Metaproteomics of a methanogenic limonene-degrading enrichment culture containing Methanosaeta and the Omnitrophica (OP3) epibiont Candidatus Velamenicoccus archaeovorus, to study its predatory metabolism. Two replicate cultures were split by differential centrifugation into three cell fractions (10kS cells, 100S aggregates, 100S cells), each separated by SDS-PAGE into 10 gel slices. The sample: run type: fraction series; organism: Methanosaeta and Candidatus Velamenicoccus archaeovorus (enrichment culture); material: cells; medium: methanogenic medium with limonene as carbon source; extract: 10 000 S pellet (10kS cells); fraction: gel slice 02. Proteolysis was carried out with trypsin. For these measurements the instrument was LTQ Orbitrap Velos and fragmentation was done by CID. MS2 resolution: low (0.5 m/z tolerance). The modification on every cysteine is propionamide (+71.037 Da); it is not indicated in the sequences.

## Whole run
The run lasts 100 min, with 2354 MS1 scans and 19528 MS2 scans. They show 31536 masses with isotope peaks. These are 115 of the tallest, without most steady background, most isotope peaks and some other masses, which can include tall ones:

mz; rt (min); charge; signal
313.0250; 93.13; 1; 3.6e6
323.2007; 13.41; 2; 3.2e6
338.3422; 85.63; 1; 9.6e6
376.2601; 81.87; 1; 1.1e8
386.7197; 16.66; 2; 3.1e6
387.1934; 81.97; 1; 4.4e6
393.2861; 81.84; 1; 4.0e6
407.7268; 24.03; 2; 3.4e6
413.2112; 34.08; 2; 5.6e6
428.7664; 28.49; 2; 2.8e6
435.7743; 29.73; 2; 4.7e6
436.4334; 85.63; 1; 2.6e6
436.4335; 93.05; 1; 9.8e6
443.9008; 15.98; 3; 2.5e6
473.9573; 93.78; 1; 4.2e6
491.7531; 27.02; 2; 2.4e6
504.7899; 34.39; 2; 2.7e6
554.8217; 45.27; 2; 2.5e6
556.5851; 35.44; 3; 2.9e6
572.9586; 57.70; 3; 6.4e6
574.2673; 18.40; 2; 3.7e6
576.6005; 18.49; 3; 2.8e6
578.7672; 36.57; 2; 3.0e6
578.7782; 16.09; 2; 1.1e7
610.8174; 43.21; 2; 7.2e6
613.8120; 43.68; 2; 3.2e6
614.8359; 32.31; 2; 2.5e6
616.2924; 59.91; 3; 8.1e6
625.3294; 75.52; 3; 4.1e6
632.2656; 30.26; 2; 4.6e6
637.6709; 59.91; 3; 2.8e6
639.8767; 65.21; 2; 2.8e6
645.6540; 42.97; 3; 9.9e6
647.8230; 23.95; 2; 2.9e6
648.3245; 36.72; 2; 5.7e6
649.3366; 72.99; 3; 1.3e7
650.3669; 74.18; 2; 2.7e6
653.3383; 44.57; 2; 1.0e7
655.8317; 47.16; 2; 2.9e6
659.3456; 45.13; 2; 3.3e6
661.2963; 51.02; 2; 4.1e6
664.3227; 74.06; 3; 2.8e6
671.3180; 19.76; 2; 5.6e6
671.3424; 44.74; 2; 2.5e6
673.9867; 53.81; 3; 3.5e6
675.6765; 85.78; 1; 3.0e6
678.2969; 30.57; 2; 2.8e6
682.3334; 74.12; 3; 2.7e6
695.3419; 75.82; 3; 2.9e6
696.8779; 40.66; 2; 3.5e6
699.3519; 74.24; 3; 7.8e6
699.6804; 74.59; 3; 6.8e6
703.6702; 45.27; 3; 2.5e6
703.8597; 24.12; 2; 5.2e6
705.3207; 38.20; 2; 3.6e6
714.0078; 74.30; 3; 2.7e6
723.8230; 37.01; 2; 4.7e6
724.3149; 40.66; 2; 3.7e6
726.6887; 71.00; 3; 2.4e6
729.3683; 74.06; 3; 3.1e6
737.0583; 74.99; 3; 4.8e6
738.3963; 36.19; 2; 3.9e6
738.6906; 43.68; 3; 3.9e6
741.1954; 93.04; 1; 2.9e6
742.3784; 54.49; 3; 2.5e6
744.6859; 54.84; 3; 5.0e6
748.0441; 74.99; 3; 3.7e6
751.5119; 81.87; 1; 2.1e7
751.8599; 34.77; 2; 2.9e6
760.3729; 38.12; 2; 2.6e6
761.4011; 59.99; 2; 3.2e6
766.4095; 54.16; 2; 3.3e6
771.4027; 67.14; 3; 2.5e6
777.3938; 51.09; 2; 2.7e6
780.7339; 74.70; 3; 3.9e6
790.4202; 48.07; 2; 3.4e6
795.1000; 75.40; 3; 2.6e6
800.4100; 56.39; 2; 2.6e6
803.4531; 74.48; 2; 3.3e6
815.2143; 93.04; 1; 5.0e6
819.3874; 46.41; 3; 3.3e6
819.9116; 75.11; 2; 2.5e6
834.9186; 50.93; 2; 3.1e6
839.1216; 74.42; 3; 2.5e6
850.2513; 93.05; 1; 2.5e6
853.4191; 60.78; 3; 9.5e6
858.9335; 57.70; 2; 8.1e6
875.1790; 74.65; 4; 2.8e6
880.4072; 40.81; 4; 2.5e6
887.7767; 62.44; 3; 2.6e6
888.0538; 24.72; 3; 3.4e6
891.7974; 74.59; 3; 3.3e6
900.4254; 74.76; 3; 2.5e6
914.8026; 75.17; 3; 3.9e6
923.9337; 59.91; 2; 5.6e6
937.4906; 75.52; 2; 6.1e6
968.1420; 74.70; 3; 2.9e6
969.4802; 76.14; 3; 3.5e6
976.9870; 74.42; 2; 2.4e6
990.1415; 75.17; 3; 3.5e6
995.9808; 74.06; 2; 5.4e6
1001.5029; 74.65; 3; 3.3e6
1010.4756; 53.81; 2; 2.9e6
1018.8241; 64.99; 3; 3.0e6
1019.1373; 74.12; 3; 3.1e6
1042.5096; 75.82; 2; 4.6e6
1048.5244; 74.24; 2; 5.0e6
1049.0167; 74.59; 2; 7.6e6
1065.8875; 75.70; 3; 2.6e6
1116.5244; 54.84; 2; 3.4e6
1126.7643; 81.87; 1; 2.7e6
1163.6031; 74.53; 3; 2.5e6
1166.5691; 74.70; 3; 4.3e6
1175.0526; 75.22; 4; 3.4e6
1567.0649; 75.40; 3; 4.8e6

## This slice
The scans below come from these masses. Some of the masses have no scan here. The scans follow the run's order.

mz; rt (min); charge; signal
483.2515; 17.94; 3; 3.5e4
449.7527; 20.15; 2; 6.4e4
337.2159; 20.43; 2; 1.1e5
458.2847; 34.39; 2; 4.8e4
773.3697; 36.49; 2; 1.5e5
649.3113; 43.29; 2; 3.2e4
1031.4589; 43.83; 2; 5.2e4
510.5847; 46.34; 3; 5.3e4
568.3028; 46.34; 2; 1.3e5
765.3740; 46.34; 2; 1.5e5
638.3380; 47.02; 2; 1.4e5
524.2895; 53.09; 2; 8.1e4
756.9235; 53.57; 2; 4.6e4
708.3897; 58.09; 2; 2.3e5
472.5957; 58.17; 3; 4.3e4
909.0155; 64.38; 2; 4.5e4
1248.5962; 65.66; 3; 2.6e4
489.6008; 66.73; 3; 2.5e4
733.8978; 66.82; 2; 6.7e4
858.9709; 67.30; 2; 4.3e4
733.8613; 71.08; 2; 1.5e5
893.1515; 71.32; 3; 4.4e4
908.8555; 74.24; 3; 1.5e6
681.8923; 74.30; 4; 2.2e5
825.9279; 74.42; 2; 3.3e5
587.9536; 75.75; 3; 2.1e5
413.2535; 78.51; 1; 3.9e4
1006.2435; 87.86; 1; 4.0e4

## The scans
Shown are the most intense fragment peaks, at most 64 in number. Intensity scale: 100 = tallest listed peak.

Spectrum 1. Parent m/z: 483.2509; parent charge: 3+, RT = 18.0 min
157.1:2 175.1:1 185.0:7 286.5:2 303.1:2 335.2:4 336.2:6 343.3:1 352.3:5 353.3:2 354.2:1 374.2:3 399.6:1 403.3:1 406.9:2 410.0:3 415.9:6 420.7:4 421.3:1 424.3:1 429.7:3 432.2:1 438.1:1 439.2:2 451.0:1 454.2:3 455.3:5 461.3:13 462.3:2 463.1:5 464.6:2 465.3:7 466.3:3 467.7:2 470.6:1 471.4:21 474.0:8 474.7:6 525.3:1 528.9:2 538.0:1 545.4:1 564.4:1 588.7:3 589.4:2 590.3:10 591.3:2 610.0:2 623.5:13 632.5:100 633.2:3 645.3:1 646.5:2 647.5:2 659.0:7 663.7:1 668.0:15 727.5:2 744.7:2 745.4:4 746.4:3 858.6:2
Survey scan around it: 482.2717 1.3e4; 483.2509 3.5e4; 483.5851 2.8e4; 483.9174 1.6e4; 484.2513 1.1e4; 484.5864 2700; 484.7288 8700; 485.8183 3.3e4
Identified fragments:
185.0: b2
352.3: y6²⁺
374.2: y3
429.7: b8²⁺
461.3: y4
462.3: y4 13C
590.3: y5
591.3: y5 13C
623.5: y11-H2O²⁺
632.5: y11²⁺
668.0: y12²⁺
745.4: b7
Rank 1: LASSKEEIESAQR
ID confidence: 99%

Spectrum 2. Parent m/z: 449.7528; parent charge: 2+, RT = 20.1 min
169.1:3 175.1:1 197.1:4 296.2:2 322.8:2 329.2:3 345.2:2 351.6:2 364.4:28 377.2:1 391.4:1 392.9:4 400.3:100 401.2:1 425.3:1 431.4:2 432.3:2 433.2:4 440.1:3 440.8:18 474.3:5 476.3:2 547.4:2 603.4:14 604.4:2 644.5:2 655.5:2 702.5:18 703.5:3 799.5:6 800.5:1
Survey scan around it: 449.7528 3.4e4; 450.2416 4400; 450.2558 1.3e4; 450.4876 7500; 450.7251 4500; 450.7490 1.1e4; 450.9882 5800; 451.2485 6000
Identified fragments:
169.1: a2
175.1: y1
197.1: b2
296.2: b3
345.2: y3
400.3: y7²⁺
425.3: b4
440.8: precursor-H2O²⁺
474.3: y4
603.4: y5
604.4: y5 13C
702.5: y6
703.5: y6 13C
799.5: y7
800.5: y7 13C
Rank 1: VPVEEAVR
ID confidence: 99%

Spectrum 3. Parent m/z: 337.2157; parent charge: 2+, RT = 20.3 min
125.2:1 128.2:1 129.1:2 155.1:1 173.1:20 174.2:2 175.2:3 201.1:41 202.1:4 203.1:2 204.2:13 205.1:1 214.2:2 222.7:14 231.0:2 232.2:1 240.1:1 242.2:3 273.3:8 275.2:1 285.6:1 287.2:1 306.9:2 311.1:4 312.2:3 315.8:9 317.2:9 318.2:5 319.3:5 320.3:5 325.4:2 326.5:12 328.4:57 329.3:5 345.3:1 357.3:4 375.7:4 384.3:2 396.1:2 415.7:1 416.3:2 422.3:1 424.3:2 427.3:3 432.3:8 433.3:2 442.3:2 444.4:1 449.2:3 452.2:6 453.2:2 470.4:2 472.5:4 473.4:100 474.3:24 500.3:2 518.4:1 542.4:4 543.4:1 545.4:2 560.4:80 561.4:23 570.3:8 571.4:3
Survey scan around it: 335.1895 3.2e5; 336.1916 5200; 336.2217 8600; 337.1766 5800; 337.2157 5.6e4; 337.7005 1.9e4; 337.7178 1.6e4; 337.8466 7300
Identified fragments:
173.1: a2
201.1: b2
204.2: y2
317.2: y3
328.4: precursor-H2O²⁺
357.3: b4
416.3: y4
452.2: b5-H2O
453.2: b5-H2O 13C
470.4: b5
473.4: y5
474.3: y5 13C
542.4: y6-H2O
560.4: y6
561.4: y6 13C
Rank 1: ISGVLGK
ID confidence: 98%

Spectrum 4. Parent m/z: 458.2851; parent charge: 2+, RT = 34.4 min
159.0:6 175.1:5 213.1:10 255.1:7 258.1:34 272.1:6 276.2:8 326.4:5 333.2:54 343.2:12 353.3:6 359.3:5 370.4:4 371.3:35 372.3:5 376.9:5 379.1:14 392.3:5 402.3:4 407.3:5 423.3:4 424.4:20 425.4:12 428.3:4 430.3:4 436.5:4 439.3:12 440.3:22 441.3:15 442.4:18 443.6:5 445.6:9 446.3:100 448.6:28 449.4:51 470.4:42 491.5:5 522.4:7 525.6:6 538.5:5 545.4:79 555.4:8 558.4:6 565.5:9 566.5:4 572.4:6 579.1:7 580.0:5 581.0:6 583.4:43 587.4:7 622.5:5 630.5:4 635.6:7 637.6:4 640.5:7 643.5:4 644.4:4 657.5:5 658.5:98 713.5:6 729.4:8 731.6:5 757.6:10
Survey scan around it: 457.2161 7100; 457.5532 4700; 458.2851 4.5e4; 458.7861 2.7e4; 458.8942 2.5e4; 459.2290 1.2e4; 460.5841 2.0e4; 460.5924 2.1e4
Identified fragments:
159.0: b2
175.1: y1
258.1: b3
276.2: y2
333.2: y3
343.2: a4
353.3: b4-H2O
371.3: b4
372.3: b4 13C
428.3: y4-H2O
442.4: a5
446.3: y4
449.4: precursor-H2O²⁺
470.4: b5
545.4: y5
555.4: a6
583.4: b6
622.5: b7-H2O
658.5: y6
713.5: a8
757.6: y7
Rank 1: TGVLVIGTR
ID confidence: 99%

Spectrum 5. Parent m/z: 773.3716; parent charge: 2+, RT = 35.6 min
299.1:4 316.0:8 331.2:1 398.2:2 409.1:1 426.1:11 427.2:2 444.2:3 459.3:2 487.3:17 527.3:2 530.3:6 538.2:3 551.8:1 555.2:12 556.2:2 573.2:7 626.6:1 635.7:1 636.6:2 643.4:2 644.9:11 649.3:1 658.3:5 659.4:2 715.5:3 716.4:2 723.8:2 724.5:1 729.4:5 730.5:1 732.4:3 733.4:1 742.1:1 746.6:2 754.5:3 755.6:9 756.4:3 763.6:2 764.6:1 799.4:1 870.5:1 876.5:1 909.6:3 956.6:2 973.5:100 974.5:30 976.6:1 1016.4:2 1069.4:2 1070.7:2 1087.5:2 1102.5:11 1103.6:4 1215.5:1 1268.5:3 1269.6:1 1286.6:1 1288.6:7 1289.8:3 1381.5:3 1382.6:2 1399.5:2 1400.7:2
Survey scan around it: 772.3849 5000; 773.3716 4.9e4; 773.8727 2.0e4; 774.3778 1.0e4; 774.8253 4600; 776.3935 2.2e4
Identified fragments:
331.2: y3
426.1: b3-H2O
444.2: b3
459.3: y4
487.3: y9²⁺
530.3: y5
555.2: b4-H2O
573.2: b4
644.9: y11²⁺
658.3: y6
659.4: y6 13C
729.4: y7
730.5: y7 13C
973.5: y9
974.5: y9 13C
1016.4: b8
1069.4: b9-H2O
1087.5: b9
1102.5: y10
1103.6: y10 13C
1215.5: b10
1268.5: b11-H2O
1269.6: b11-H2O 13C
1286.6: b11
1288.6: y11
1289.8: y11 13C
1381.5: b12-H2O
1399.5: b12
1400.7: b12 13C
Rank 1: EQWEPM[Oxidation]AQAQALK
ID confidence: 99%

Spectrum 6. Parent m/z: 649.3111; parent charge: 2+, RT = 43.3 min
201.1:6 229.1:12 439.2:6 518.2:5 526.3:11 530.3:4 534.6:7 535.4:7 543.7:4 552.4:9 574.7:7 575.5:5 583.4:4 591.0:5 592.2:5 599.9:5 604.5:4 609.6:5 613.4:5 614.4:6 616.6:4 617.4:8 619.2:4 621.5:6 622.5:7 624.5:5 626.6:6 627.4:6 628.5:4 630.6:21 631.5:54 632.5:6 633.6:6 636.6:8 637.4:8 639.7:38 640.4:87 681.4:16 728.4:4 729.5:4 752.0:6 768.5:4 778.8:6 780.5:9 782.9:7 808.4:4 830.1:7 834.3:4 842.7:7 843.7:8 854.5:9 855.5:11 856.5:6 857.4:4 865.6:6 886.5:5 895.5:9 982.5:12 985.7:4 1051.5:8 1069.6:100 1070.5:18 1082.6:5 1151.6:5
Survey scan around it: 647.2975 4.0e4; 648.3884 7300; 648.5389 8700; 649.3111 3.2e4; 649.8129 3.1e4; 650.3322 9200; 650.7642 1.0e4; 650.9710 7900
Identified fragments:
229.1: b2
518.2: b5
526.3: y9-H2O²⁺
552.4: y4
599.9: y10²⁺
617.4: b6
640.4: precursor-H2O²⁺
681.4: y5
728.4: b7-H2O
780.5: y6
895.5: y7
982.5: y8
1051.5: y9-H2O
1069.6: y9
1070.5: y9 13C
1151.6: b10
Rank 1: VESSDVEEYLK
ID confidence: 99%

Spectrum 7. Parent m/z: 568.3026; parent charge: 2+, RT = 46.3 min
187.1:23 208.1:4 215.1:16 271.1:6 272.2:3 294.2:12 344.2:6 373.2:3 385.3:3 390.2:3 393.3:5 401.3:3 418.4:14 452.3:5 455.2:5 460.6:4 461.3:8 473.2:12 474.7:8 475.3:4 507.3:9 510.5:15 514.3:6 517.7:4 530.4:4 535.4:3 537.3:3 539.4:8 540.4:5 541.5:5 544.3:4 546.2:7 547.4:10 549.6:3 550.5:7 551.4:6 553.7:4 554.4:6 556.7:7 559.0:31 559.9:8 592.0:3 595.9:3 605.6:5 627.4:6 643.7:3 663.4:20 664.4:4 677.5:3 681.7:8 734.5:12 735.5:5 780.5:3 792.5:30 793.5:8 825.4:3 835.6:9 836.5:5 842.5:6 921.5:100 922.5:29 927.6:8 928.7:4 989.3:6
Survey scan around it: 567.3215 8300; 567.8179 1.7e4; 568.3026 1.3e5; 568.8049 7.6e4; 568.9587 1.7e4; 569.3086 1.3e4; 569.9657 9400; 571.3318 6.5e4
Identified fragments:
187.1: a2
215.1: b2
294.2: y2
344.2: b3
393.3: y3
455.2: b4-H2O
473.2: b4
507.3: y4
544.3: a5
547.4: y5-NH3
554.4: b5-H2O
559.0: precursor-H2O²⁺
663.4: y6
664.4: y6 13C
792.5: y7
793.5: y7 13C
825.4: b8-NH3
842.5: b8
921.5: y8
922.5: y8 13C
Rank 1: TLEEVGNVFK
ID confidence: 99%

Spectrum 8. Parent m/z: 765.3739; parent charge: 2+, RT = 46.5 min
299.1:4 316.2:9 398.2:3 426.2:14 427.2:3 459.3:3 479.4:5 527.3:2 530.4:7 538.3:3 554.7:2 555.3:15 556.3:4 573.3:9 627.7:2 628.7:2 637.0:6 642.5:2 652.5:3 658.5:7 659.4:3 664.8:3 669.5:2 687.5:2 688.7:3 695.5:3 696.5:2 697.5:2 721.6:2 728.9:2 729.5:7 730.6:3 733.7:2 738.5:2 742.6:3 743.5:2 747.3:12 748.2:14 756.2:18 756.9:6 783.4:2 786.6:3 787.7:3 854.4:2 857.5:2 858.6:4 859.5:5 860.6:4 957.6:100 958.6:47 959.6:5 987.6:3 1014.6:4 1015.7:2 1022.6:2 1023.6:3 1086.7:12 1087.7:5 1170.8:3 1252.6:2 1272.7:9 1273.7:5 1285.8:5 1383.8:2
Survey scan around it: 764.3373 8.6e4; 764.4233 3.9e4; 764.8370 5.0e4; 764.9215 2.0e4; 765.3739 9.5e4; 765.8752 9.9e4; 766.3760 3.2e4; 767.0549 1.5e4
Compared with scan 5, this peptide measures about 16.00 Da lighter. Recurring here: scan 5's b4, y4, y5, y6 and y7. Moved by the same mass, divided by the ion's charge: scan 5's y9 to 957.6, y9²⁺ to 479.4, y10 to 1086.7, y11 to 1272.7, y11²⁺ to 637.0.
Identified fragments:
426.2: b3-H2O
459.3: y4
479.4: y9²⁺
530.4: y5
555.3: b4-H2O
573.3: b4
637.0: y11²⁺
652.5: b5-H2O
658.5: y6
659.4: y6 13C
729.5: y7
730.6: y7 13C
756.2: precursor-H2O²⁺
783.4: b6-H2O
854.4: b7-H2O
957.6: y9
958.6: y9 13C
1086.7: y10
1087.7: y10 13C
1252.6: b11-H2O
1272.7: y11
1273.7: y11 13C
Rank 1: EQWEPMAQAQALK
ID confidence: 99%

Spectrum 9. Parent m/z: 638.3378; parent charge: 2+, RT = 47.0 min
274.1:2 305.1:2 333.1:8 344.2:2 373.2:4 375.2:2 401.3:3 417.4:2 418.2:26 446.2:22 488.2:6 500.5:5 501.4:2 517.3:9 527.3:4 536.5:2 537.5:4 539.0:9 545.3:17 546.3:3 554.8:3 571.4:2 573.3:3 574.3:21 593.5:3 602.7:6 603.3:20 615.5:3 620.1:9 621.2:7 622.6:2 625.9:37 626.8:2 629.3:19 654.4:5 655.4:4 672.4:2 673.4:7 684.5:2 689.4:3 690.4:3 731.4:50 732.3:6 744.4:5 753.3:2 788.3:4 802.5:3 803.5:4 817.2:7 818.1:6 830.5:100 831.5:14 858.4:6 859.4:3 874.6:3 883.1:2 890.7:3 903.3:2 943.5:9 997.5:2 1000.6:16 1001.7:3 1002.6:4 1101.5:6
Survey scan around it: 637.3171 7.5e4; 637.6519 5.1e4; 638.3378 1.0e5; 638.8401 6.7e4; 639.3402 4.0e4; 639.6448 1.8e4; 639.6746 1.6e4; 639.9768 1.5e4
Identified fragments:
274.1: y2
305.1: a4
333.1: b4
373.2: y3
418.2: a5
446.2: b5
488.2: y4
517.3: a6
527.3: b6-H2O
545.3: b6
546.3: b6 13C
574.3: y10²⁺
603.3: y5
629.3: precursor-H2O²⁺
673.4: b7
731.4: y6
732.3: y6 13C
788.3: b8
830.5: y7
831.5: y7 13C
943.5: y8
1000.6: y9
1001.7: y9 13C
1002.6: b10
1101.5: b11
Rank 1: AGFGIVQDDVVR
ID confidence: 99%

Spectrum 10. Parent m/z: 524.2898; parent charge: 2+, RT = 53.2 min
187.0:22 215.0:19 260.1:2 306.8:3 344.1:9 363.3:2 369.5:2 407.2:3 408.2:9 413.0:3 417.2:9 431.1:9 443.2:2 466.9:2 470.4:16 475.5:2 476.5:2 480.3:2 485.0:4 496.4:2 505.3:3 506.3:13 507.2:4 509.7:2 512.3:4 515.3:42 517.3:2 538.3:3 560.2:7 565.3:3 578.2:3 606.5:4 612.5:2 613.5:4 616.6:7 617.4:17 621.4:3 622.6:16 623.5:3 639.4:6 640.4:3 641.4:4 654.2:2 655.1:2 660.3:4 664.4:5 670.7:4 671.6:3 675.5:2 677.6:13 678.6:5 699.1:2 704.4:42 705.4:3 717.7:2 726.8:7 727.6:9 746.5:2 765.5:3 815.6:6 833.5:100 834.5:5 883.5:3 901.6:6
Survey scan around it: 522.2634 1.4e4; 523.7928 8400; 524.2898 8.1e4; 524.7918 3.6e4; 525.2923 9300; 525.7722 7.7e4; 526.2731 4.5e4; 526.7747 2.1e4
Identified fragments:
187.0: a2
215.0: b2
260.1: y2
344.1: b3
408.2: y7-H2O²⁺
417.2: y7²⁺
431.1: b4
470.4: y4
515.3: precursor-H2O²⁺
560.2: b5-H2O
578.2: b5
617.4: y5
704.4: y6
705.4: y6 13C
833.5: y7
834.5: y7 13C
883.5: b8-H2O
901.6: b8
Rank 1: DVESFPILK
ID confidence: 99%

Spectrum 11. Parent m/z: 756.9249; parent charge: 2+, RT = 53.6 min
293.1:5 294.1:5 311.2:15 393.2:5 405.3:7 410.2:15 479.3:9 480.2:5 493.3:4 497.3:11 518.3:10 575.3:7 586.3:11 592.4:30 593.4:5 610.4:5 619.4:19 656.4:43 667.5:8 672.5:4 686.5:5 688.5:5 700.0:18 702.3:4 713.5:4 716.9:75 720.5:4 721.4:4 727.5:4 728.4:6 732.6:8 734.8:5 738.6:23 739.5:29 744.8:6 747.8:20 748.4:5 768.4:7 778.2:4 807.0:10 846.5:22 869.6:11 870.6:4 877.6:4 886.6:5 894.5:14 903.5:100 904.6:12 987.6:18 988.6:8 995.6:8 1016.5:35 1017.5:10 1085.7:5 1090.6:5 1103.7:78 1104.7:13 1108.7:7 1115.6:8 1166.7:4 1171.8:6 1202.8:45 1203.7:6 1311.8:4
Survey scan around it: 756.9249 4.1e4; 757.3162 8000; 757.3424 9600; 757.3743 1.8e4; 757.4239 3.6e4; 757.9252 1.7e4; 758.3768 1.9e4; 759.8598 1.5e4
Identified fragments:
311.2: b3
393.2: b4-NH3
405.3: y5
410.2: b4
479.3: b5-H2O
497.3: b5
518.3: y6
592.4: b6-H2O
610.4: b6
619.4: y7
667.5: b7
700.0: y15²⁺
732.6: y8
747.8: precursor-H2O²⁺
846.5: y9
877.6: b9-NH3
894.5: b9
903.5: y10
904.6: y10 13C
995.6: b10
1016.5: y11
1017.5: y11 13C
1085.7: y12-H2O
1090.6: b11-H2O
1103.7: y12
1104.7: y12 13C
1108.7: b11
1202.8: y13
1203.7: y13 13C
Rank 1: NPVVSIGNITLGGSGK
ID confidence: 99%

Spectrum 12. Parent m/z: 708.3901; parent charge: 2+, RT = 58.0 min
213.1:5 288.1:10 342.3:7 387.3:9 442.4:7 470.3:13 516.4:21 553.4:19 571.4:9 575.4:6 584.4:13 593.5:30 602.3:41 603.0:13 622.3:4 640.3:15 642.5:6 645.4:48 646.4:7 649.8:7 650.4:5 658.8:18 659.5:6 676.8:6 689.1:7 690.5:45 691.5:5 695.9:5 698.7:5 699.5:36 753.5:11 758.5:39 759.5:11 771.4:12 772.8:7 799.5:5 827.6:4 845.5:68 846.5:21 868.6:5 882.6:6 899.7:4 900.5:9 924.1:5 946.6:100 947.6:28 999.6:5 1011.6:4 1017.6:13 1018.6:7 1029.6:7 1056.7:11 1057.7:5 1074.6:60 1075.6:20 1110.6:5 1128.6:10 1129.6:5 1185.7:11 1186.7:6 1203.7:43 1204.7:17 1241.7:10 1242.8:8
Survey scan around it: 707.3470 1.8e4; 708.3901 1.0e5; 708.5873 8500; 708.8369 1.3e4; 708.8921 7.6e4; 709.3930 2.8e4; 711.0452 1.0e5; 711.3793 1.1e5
Identified fragments:
213.1: b2
288.1: y2
342.3: b3
387.3: y3
442.4: a5
470.3: b5
516.4: y4
553.4: b6-H2O
571.4: b6
593.5: y11-H2O²⁺
602.3: y11²⁺
640.3: b7-H2O
645.4: y5
646.4: y5 13C
658.8: y12²⁺
699.5: precursor-H2O²⁺
753.5: b8-H2O
758.5: y6
759.5: y6 13C
771.4: b8
827.6: y7-H2O
845.5: y7
846.5: y7 13C
882.6: b9-H2O
900.5: b9
946.6: y8
947.6: y8 13C
999.6: y9-H2O
1011.6: b10-H2O
1017.6: y9
1018.6: y9 13C
1029.6: b10
1056.7: y10-H2O
1057.7: y10-H2O 13C
1074.6: y10
1075.6: y10 13C
1110.6: b11-H2O
1128.6: b11
1129.6: b11 13C
1185.7: y11-H2O
1203.7: y11
1204.7: y11 13C
1241.7: b12
1242.8: b12 13C
Rank 1: VLEGATSLEEVLR
ID confidence: 99%

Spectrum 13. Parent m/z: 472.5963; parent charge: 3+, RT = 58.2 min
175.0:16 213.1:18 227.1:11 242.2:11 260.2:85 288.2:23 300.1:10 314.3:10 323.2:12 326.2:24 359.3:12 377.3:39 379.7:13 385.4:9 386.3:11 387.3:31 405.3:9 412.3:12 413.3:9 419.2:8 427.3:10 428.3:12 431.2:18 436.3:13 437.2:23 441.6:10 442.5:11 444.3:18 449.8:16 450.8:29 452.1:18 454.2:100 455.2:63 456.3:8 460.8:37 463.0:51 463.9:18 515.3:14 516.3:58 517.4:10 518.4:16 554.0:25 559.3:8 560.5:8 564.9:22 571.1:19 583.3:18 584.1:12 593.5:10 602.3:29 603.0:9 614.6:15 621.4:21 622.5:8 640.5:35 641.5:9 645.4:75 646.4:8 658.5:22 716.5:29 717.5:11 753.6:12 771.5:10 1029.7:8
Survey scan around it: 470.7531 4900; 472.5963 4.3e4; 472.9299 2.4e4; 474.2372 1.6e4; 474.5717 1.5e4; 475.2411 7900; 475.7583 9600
The same neutral mass as scan 12, in a different charge state and at about the same time. The peaks in common include that scan's b2, b8, b10, y2, y3, y4, y5 and y11²⁺.
Identified fragments:
175.0: y1
213.1: b2
288.2: y2
314.3: a3
323.2: y5²⁺
377.3: b8-H2O²⁺
379.7: y6²⁺
386.3: b8²⁺
387.3: y3
450.8: b9²⁺
515.3: b10²⁺
516.3: y4
517.4: y4 13C
564.9: b11²⁺
602.3: y11²⁺
621.4: b12²⁺
645.4: y5
646.4: y5 13C
658.5: b7
771.5: b8
1029.7: b10
Rank 1: VLEGATSLEEVLR
ID confidence: 99%

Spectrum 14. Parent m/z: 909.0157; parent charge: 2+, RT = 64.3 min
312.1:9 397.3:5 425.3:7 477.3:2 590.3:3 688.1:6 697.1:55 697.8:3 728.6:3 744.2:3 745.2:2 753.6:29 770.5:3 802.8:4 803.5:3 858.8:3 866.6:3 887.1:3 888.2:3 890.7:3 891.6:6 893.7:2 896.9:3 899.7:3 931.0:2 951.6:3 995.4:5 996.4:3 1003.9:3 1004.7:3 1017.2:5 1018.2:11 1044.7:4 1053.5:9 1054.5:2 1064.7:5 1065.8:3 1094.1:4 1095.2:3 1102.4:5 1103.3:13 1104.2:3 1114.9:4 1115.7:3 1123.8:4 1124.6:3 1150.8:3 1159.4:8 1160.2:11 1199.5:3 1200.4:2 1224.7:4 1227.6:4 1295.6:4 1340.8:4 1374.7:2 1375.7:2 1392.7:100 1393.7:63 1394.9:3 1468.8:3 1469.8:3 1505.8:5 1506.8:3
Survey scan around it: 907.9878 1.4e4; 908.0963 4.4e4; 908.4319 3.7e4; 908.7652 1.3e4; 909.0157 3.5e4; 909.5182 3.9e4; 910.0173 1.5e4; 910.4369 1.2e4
Identified fragments:
312.1: b3
397.3: a4
425.3: b4
477.3: y4
590.3: y5
697.1: y12²⁺
753.6: y6 or y13²⁺
866.6: y7
951.6: b9
995.4: y8
996.4: y8 13C
1064.7: b10
1065.8: b10 13C
1224.7: y10
1227.6: b11
1295.6: y11
1340.8: b12
1374.7: y12-H2O
1392.7: y12
1393.7: y12 13C
1468.8: b13
1469.8: b13 13C
1505.8: y13
1506.8: y13 13C
Rank 1: LVVIPATQEIYLQAMK
ID confidence: 99%

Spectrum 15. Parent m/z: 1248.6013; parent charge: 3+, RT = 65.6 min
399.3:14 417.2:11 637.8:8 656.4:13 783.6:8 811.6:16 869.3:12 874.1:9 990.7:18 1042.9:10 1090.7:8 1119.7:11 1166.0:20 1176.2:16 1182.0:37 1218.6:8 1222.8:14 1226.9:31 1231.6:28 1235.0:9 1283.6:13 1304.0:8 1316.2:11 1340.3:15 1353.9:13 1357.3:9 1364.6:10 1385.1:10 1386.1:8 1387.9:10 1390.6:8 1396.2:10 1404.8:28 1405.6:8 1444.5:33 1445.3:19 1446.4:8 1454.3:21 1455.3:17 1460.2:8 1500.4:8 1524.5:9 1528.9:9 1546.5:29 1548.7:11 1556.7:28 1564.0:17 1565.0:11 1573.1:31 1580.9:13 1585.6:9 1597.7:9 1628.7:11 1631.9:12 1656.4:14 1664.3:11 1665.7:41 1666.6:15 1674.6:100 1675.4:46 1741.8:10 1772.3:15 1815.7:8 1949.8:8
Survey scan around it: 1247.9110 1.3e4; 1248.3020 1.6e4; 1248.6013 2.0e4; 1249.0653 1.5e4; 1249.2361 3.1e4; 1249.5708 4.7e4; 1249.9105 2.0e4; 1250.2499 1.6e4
Identified fragments:
399.3: y4-NH3
656.4: b11²⁺
811.6: y24³⁺
990.7: y20²⁺
1460.2: y28²⁺
1573.1: y30²⁺
1664.3: b31²⁺
Rank 1: GM[Oxidation]FDMPESWDVEHVSLADEADLVLVAPATANVIGK with an M+1 precursor
ID confidence: 25%
Alternatives: GMFDM[Oxidation]PESWDVEHVSLADEADLVLVAPATANVIGK with an M+1 precursor (25%)

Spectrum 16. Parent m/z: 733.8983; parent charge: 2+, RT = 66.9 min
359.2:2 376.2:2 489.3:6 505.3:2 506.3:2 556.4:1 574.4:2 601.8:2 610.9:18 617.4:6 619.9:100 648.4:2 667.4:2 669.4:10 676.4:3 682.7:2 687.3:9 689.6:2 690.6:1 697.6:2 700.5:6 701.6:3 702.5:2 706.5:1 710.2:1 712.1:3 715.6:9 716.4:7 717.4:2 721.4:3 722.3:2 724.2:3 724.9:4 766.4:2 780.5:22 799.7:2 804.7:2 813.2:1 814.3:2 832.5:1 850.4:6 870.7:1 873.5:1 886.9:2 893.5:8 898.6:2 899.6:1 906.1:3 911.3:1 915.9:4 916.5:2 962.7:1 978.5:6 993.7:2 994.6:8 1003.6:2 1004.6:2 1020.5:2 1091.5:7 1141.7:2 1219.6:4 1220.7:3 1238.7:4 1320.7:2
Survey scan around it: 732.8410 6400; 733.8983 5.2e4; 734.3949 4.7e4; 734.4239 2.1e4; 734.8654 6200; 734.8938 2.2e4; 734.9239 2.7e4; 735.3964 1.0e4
Identified fragments:
376.2: y3
489.3: y4
574.4: b5
610.9: y10-H2O²⁺
617.4: y5
619.9: y10²⁺
669.4: b6-H2O
676.4: y11²⁺
687.3: b6
724.9: precursor-H2O²⁺
780.5: y6
850.4: b7
893.5: y7
978.5: b8
994.6: y8
1091.5: b9
1219.6: b10
1238.7: y10
1320.7: b11
Rank 1: DLPFTLYQIQTK
ID confidence: 99%

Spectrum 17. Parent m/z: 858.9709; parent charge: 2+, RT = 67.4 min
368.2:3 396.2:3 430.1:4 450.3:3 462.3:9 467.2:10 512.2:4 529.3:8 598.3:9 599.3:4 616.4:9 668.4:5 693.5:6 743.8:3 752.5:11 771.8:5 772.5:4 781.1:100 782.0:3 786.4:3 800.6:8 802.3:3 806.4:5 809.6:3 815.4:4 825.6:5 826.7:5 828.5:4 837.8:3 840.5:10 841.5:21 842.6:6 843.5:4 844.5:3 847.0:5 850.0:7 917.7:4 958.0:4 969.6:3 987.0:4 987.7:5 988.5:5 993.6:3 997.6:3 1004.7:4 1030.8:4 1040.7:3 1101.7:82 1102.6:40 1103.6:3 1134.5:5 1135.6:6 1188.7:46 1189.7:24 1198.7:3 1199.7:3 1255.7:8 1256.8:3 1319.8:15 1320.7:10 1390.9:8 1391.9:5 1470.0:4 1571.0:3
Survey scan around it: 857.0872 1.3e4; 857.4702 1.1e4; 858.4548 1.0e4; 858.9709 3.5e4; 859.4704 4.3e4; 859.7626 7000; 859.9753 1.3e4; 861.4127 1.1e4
Identified fragments:
462.3: y4
512.2: b5-NH3
529.3: b5
598.3: b6-H2O
616.4: b6
752.5: y14²⁺
800.6: y7
809.6: y15²⁺
840.5: y8-NH3
850.0: precursor-H2O²⁺
997.6: b10-NH3
1004.7: y9
1101.7: y10
1102.6: y10 13C
1188.7: y11
1189.7: y11 13C
1255.7: b12
1256.8: b12 13C
1319.8: y12
1320.7: y12 13C
1390.9: y13
1391.9: y13 13C
1470.0: b14
1571.0: b15
Rank 1: VNIAMSPFGPQITITK
ID confidence: 99%

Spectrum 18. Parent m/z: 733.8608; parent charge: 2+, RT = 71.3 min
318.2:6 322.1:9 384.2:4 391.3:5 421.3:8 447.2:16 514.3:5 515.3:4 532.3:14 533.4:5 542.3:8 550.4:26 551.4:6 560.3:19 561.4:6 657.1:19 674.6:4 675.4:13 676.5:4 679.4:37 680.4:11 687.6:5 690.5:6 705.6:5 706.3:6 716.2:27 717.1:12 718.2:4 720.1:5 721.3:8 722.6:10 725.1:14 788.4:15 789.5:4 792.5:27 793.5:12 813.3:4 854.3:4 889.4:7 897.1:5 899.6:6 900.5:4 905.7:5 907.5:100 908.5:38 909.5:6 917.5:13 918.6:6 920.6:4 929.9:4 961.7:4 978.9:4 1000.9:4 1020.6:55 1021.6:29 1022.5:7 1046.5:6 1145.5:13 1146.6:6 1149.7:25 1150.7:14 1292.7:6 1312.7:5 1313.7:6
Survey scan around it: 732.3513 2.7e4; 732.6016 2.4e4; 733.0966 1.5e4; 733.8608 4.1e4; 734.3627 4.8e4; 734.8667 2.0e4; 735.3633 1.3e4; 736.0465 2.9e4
Identified fragments:
318.2: b3
322.1: y2
421.3: y3
447.2: b4
532.3: a5 or y4-H2O
542.3: b5-H2O
550.4: y4
551.4: y4 13C
560.3: b5
561.4: b5 13C
657.1: y10²⁺
675.4: b6
676.5: b6 13C
679.4: y5
680.4: y5 13C
725.1: precursor-H2O²⁺
788.4: b7
789.5: b7 13C
792.5: y6
793.5: y6 13C
899.6: b8-H2O
900.5: b8-H2O 13C
907.5: y7
908.5: y7 13C
917.5: b8
918.6: b8 13C
1020.6: y8
1021.6: y8 13C
1046.5: b9
1145.5: b10
1146.6: b10 13C
1149.7: y9
1150.7: y9 13C
1292.7: b11
1312.7: y10
Rank 1: GPYEIDLEEVFR
ID confidence: 99%

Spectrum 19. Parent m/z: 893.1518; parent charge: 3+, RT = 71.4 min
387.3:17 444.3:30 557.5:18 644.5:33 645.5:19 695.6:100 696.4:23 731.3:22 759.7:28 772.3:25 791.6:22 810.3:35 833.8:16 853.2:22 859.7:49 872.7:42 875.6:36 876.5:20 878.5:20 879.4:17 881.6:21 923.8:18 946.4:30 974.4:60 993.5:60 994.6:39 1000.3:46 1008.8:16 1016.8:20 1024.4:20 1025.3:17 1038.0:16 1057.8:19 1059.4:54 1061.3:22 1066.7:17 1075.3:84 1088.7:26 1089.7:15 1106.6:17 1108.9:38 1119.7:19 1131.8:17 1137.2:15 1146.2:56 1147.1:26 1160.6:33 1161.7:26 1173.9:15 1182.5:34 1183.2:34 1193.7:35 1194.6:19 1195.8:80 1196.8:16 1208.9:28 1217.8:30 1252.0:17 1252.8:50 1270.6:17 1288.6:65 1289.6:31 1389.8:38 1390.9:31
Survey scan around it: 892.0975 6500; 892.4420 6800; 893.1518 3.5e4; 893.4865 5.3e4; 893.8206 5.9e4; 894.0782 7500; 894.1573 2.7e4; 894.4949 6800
Identified fragments:
387.3: y3
444.3: y4
557.5: y5
644.5: y6
695.6: y13²⁺
731.3: b7 or y14²⁺
759.7: y15²⁺
791.6: y7
810.3: y16²⁺
859.7: y17²⁺
878.5: y8
923.8: y18²⁺
974.4: y19²⁺
993.5: y9
994.6: y9 13C
1024.4: y20²⁺
1061.3: b21²⁺
1075.3: y21²⁺
1088.7: y10-H2O
1089.7: y10-H2O 13C
1106.6: y10
1131.8: y22²⁺
1137.2: b23-H2O²⁺
1146.2: b23²⁺
1160.6: b11
1161.7: b11 13C
1182.5: y23²⁺
1193.7: y11
1194.6: y11 13C
1195.8: b24²⁺
1217.8: b12
1252.0: b25²⁺
1270.6: b13-H2O
1288.6: b13
1289.6: b13 13C
1389.8: y13
1390.9: y13 13C
Rank 1: NTVTITTTQVTGAPVSIDSFSLGVIR
ID confidence: 99%

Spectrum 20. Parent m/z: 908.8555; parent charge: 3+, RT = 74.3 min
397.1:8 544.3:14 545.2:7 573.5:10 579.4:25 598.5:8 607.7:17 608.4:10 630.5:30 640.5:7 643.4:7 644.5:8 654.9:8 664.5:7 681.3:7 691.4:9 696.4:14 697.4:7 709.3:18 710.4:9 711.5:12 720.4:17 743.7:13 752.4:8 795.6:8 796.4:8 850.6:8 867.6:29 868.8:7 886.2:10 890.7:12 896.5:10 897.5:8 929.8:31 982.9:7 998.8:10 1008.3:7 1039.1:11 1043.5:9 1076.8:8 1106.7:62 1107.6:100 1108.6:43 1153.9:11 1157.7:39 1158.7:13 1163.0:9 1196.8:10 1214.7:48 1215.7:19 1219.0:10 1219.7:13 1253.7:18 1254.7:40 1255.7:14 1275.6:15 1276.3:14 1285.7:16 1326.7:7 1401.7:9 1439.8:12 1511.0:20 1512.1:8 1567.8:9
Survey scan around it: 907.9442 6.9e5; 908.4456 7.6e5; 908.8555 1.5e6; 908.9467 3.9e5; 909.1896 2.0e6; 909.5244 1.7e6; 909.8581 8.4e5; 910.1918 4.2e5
Identified fragments:
573.5: y5
579.4: y11²⁺
630.5: y6
640.5: b6
643.4: y13²⁺
654.9: b14-H2O²⁺
711.5: b7
720.4: b15²⁺
743.7: y7
850.6: b9-NH3
867.6: b9
886.2: y18²⁺
890.7: b19²⁺
929.8: y19²⁺
982.9: b21-H2O²⁺
998.8: y21-H2O²⁺
1076.8: b23²⁺
1153.9: b25-H2O²⁺
1157.7: y11
1158.7: y11 13C
1163.0: b25²⁺
1214.7: y12
1215.7: y12 13C
1219.7: b26²⁺
1285.7: y13
1326.7: b14
1439.8: b15
1511.0: b16
1512.1: b16 13C
1567.8: b17
Rank 1: LIVNSLAGVSGTTLIAGPDTTIGTALIR
ID confidence: 90%

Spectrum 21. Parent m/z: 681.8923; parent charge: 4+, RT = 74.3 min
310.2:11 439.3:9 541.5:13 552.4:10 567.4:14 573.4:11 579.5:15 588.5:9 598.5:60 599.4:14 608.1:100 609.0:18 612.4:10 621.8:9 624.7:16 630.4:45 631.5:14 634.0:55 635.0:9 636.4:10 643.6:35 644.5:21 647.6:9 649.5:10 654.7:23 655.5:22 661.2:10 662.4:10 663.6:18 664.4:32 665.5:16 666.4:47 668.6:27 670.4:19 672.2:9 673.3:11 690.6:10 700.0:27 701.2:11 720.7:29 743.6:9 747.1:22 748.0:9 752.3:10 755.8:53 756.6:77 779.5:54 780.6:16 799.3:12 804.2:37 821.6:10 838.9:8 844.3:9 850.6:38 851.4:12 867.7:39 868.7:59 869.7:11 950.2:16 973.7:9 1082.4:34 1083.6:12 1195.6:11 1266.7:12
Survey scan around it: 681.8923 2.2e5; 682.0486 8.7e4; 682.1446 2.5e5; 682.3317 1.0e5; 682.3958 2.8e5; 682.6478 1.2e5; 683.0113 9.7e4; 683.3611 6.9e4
Same neutral mass as scan 20, at another charge and at about the same time. Recurring here: scan 20's b9, b15²⁺, y5, y6, y7, y11²⁺ and y13²⁺.
Identified fragments:
573.4: y5
579.5: y11²⁺
608.1: y12²⁺
612.4: y6-H2O or a6
630.4: y6
631.5: y6 13C
643.6: y13²⁺
700.0: y14²⁺
720.7: b15²⁺
743.6: y7
747.1: b16-H2O²⁺
755.8: b16²⁺
756.6: y15²⁺
867.7: b9
1195.6: b13-H2O
Rank 1: LIVNSLAGVSGTTLIAGPDTTIGTALIR
ID confidence: 90%

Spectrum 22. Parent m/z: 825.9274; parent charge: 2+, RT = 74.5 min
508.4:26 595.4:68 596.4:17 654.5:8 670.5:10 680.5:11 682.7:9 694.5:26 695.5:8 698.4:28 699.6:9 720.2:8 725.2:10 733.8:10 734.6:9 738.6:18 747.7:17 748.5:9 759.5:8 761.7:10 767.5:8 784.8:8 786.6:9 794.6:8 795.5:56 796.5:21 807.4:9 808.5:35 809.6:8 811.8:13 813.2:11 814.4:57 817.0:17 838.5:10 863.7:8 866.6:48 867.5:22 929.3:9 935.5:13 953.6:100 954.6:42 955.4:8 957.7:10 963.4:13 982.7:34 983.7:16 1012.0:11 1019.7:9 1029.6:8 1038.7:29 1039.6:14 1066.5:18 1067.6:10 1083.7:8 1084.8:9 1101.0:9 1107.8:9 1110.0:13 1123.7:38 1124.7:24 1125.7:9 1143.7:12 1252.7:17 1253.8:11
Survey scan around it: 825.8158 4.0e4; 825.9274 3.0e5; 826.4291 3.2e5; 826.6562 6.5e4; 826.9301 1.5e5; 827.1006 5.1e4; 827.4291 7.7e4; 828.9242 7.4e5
Identified fragments:
508.4: y3
595.4: y4
596.4: y4 13C
670.5: a7
680.5: b7-H2O
694.5: y5
695.5: y5 13C
698.4: b7
699.6: b7 13C
767.5: b8-H2O
795.5: y6
796.5: y6 13C
817.0: precursor-H2O²⁺
838.5: b9-H2O
866.6: y7
867.5: y7 13C
935.5: y8-H2O
953.6: y8
954.6: y8 13C
1038.7: b11-H2O
1039.6: b11-H2O 13C
1066.5: y9
1067.6: y9 13C
1123.7: y10
1124.7: y10 13C
1143.7: b12
1252.7: y11
1253.8: y11 13C
Rank 1: VGLEEGLSATVSWFR
ID confidence: 99%

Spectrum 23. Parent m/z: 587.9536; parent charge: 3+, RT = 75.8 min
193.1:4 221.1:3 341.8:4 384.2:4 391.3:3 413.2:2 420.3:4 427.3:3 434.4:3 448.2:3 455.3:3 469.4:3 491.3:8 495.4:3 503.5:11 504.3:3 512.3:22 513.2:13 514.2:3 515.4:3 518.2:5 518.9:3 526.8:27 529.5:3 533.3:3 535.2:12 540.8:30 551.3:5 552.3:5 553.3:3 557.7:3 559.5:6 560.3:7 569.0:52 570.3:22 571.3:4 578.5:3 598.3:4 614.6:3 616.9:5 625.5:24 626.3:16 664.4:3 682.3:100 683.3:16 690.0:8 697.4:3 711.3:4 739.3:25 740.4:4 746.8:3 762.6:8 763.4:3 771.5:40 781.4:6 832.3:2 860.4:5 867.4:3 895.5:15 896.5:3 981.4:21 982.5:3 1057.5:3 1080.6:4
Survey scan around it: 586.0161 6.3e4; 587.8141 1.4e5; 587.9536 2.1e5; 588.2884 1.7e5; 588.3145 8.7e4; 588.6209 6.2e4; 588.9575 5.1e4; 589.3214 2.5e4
Identified fragments:
193.1: a2
221.1: b2
384.2: b3
420.3: y3
448.2: y7²⁺
491.3: b8²⁺
503.5: y8-H2O²⁺
512.3: y8²⁺
518.2: y4-NH3
535.2: y4
540.8: b9²⁺
569.0: y9²⁺
625.5: y10²⁺
664.4: y5-H2O
682.3: y5
683.3: y5 13C
690.0: y11²⁺
739.3: b6
740.4: b6 13C
771.5: y12²⁺
781.4: y6
867.4: b7
895.5: y7
896.5: y7 13C
981.4: b8
982.5: b8 13C
1080.6: b9
Rank 1: GYYELLQNVFDSWK
ID confidence: 99%

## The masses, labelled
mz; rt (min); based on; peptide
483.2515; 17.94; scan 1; LASSKEEIESAQR
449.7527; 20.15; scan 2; VPVEEAVR
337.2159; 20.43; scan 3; ISGVLGK
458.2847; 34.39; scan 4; TGVLVIGTR
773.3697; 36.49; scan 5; EQWEPM[Oxidation]AQAQALK
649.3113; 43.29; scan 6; VESSDVEEYLK
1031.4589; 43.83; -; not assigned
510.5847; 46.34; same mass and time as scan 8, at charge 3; EQWEPMAQAQALK
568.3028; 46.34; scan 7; TLEEVGNVFK
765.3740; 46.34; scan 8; EQWEPMAQAQALK
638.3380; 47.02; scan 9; AGFGIVQDDVVR
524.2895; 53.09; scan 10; DVESFPILK
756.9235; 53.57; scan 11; NPVVSIGNITLGGSGK
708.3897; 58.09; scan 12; VLEGATSLEEVLR
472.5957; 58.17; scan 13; VLEGATSLEEVLR
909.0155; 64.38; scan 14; LVVIPATQEIYLQAMK
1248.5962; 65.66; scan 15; GM[Oxidation]FDMPESWDVEHVSLADEADLVLVAPATANVIGK with an M+1 precursor (only a guess)
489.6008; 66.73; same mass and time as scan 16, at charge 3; DLPFTLYQIQTK
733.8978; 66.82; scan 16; DLPFTLYQIQTK
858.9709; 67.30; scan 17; VNIAMSPFGPQITITK
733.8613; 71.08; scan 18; GPYEIDLEEVFR
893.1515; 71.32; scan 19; NTVTITTTQVTGAPVSIDSFSLGVIR
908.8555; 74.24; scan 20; LIVNSLAGVSGTTLIAGPDTTIGTALIR
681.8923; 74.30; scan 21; LIVNSLAGVSGTTLIAGPDTTIGTALIR
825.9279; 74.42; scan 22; VGLEEGLSATVSWFR
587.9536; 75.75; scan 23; GYYELLQNVFDSWK
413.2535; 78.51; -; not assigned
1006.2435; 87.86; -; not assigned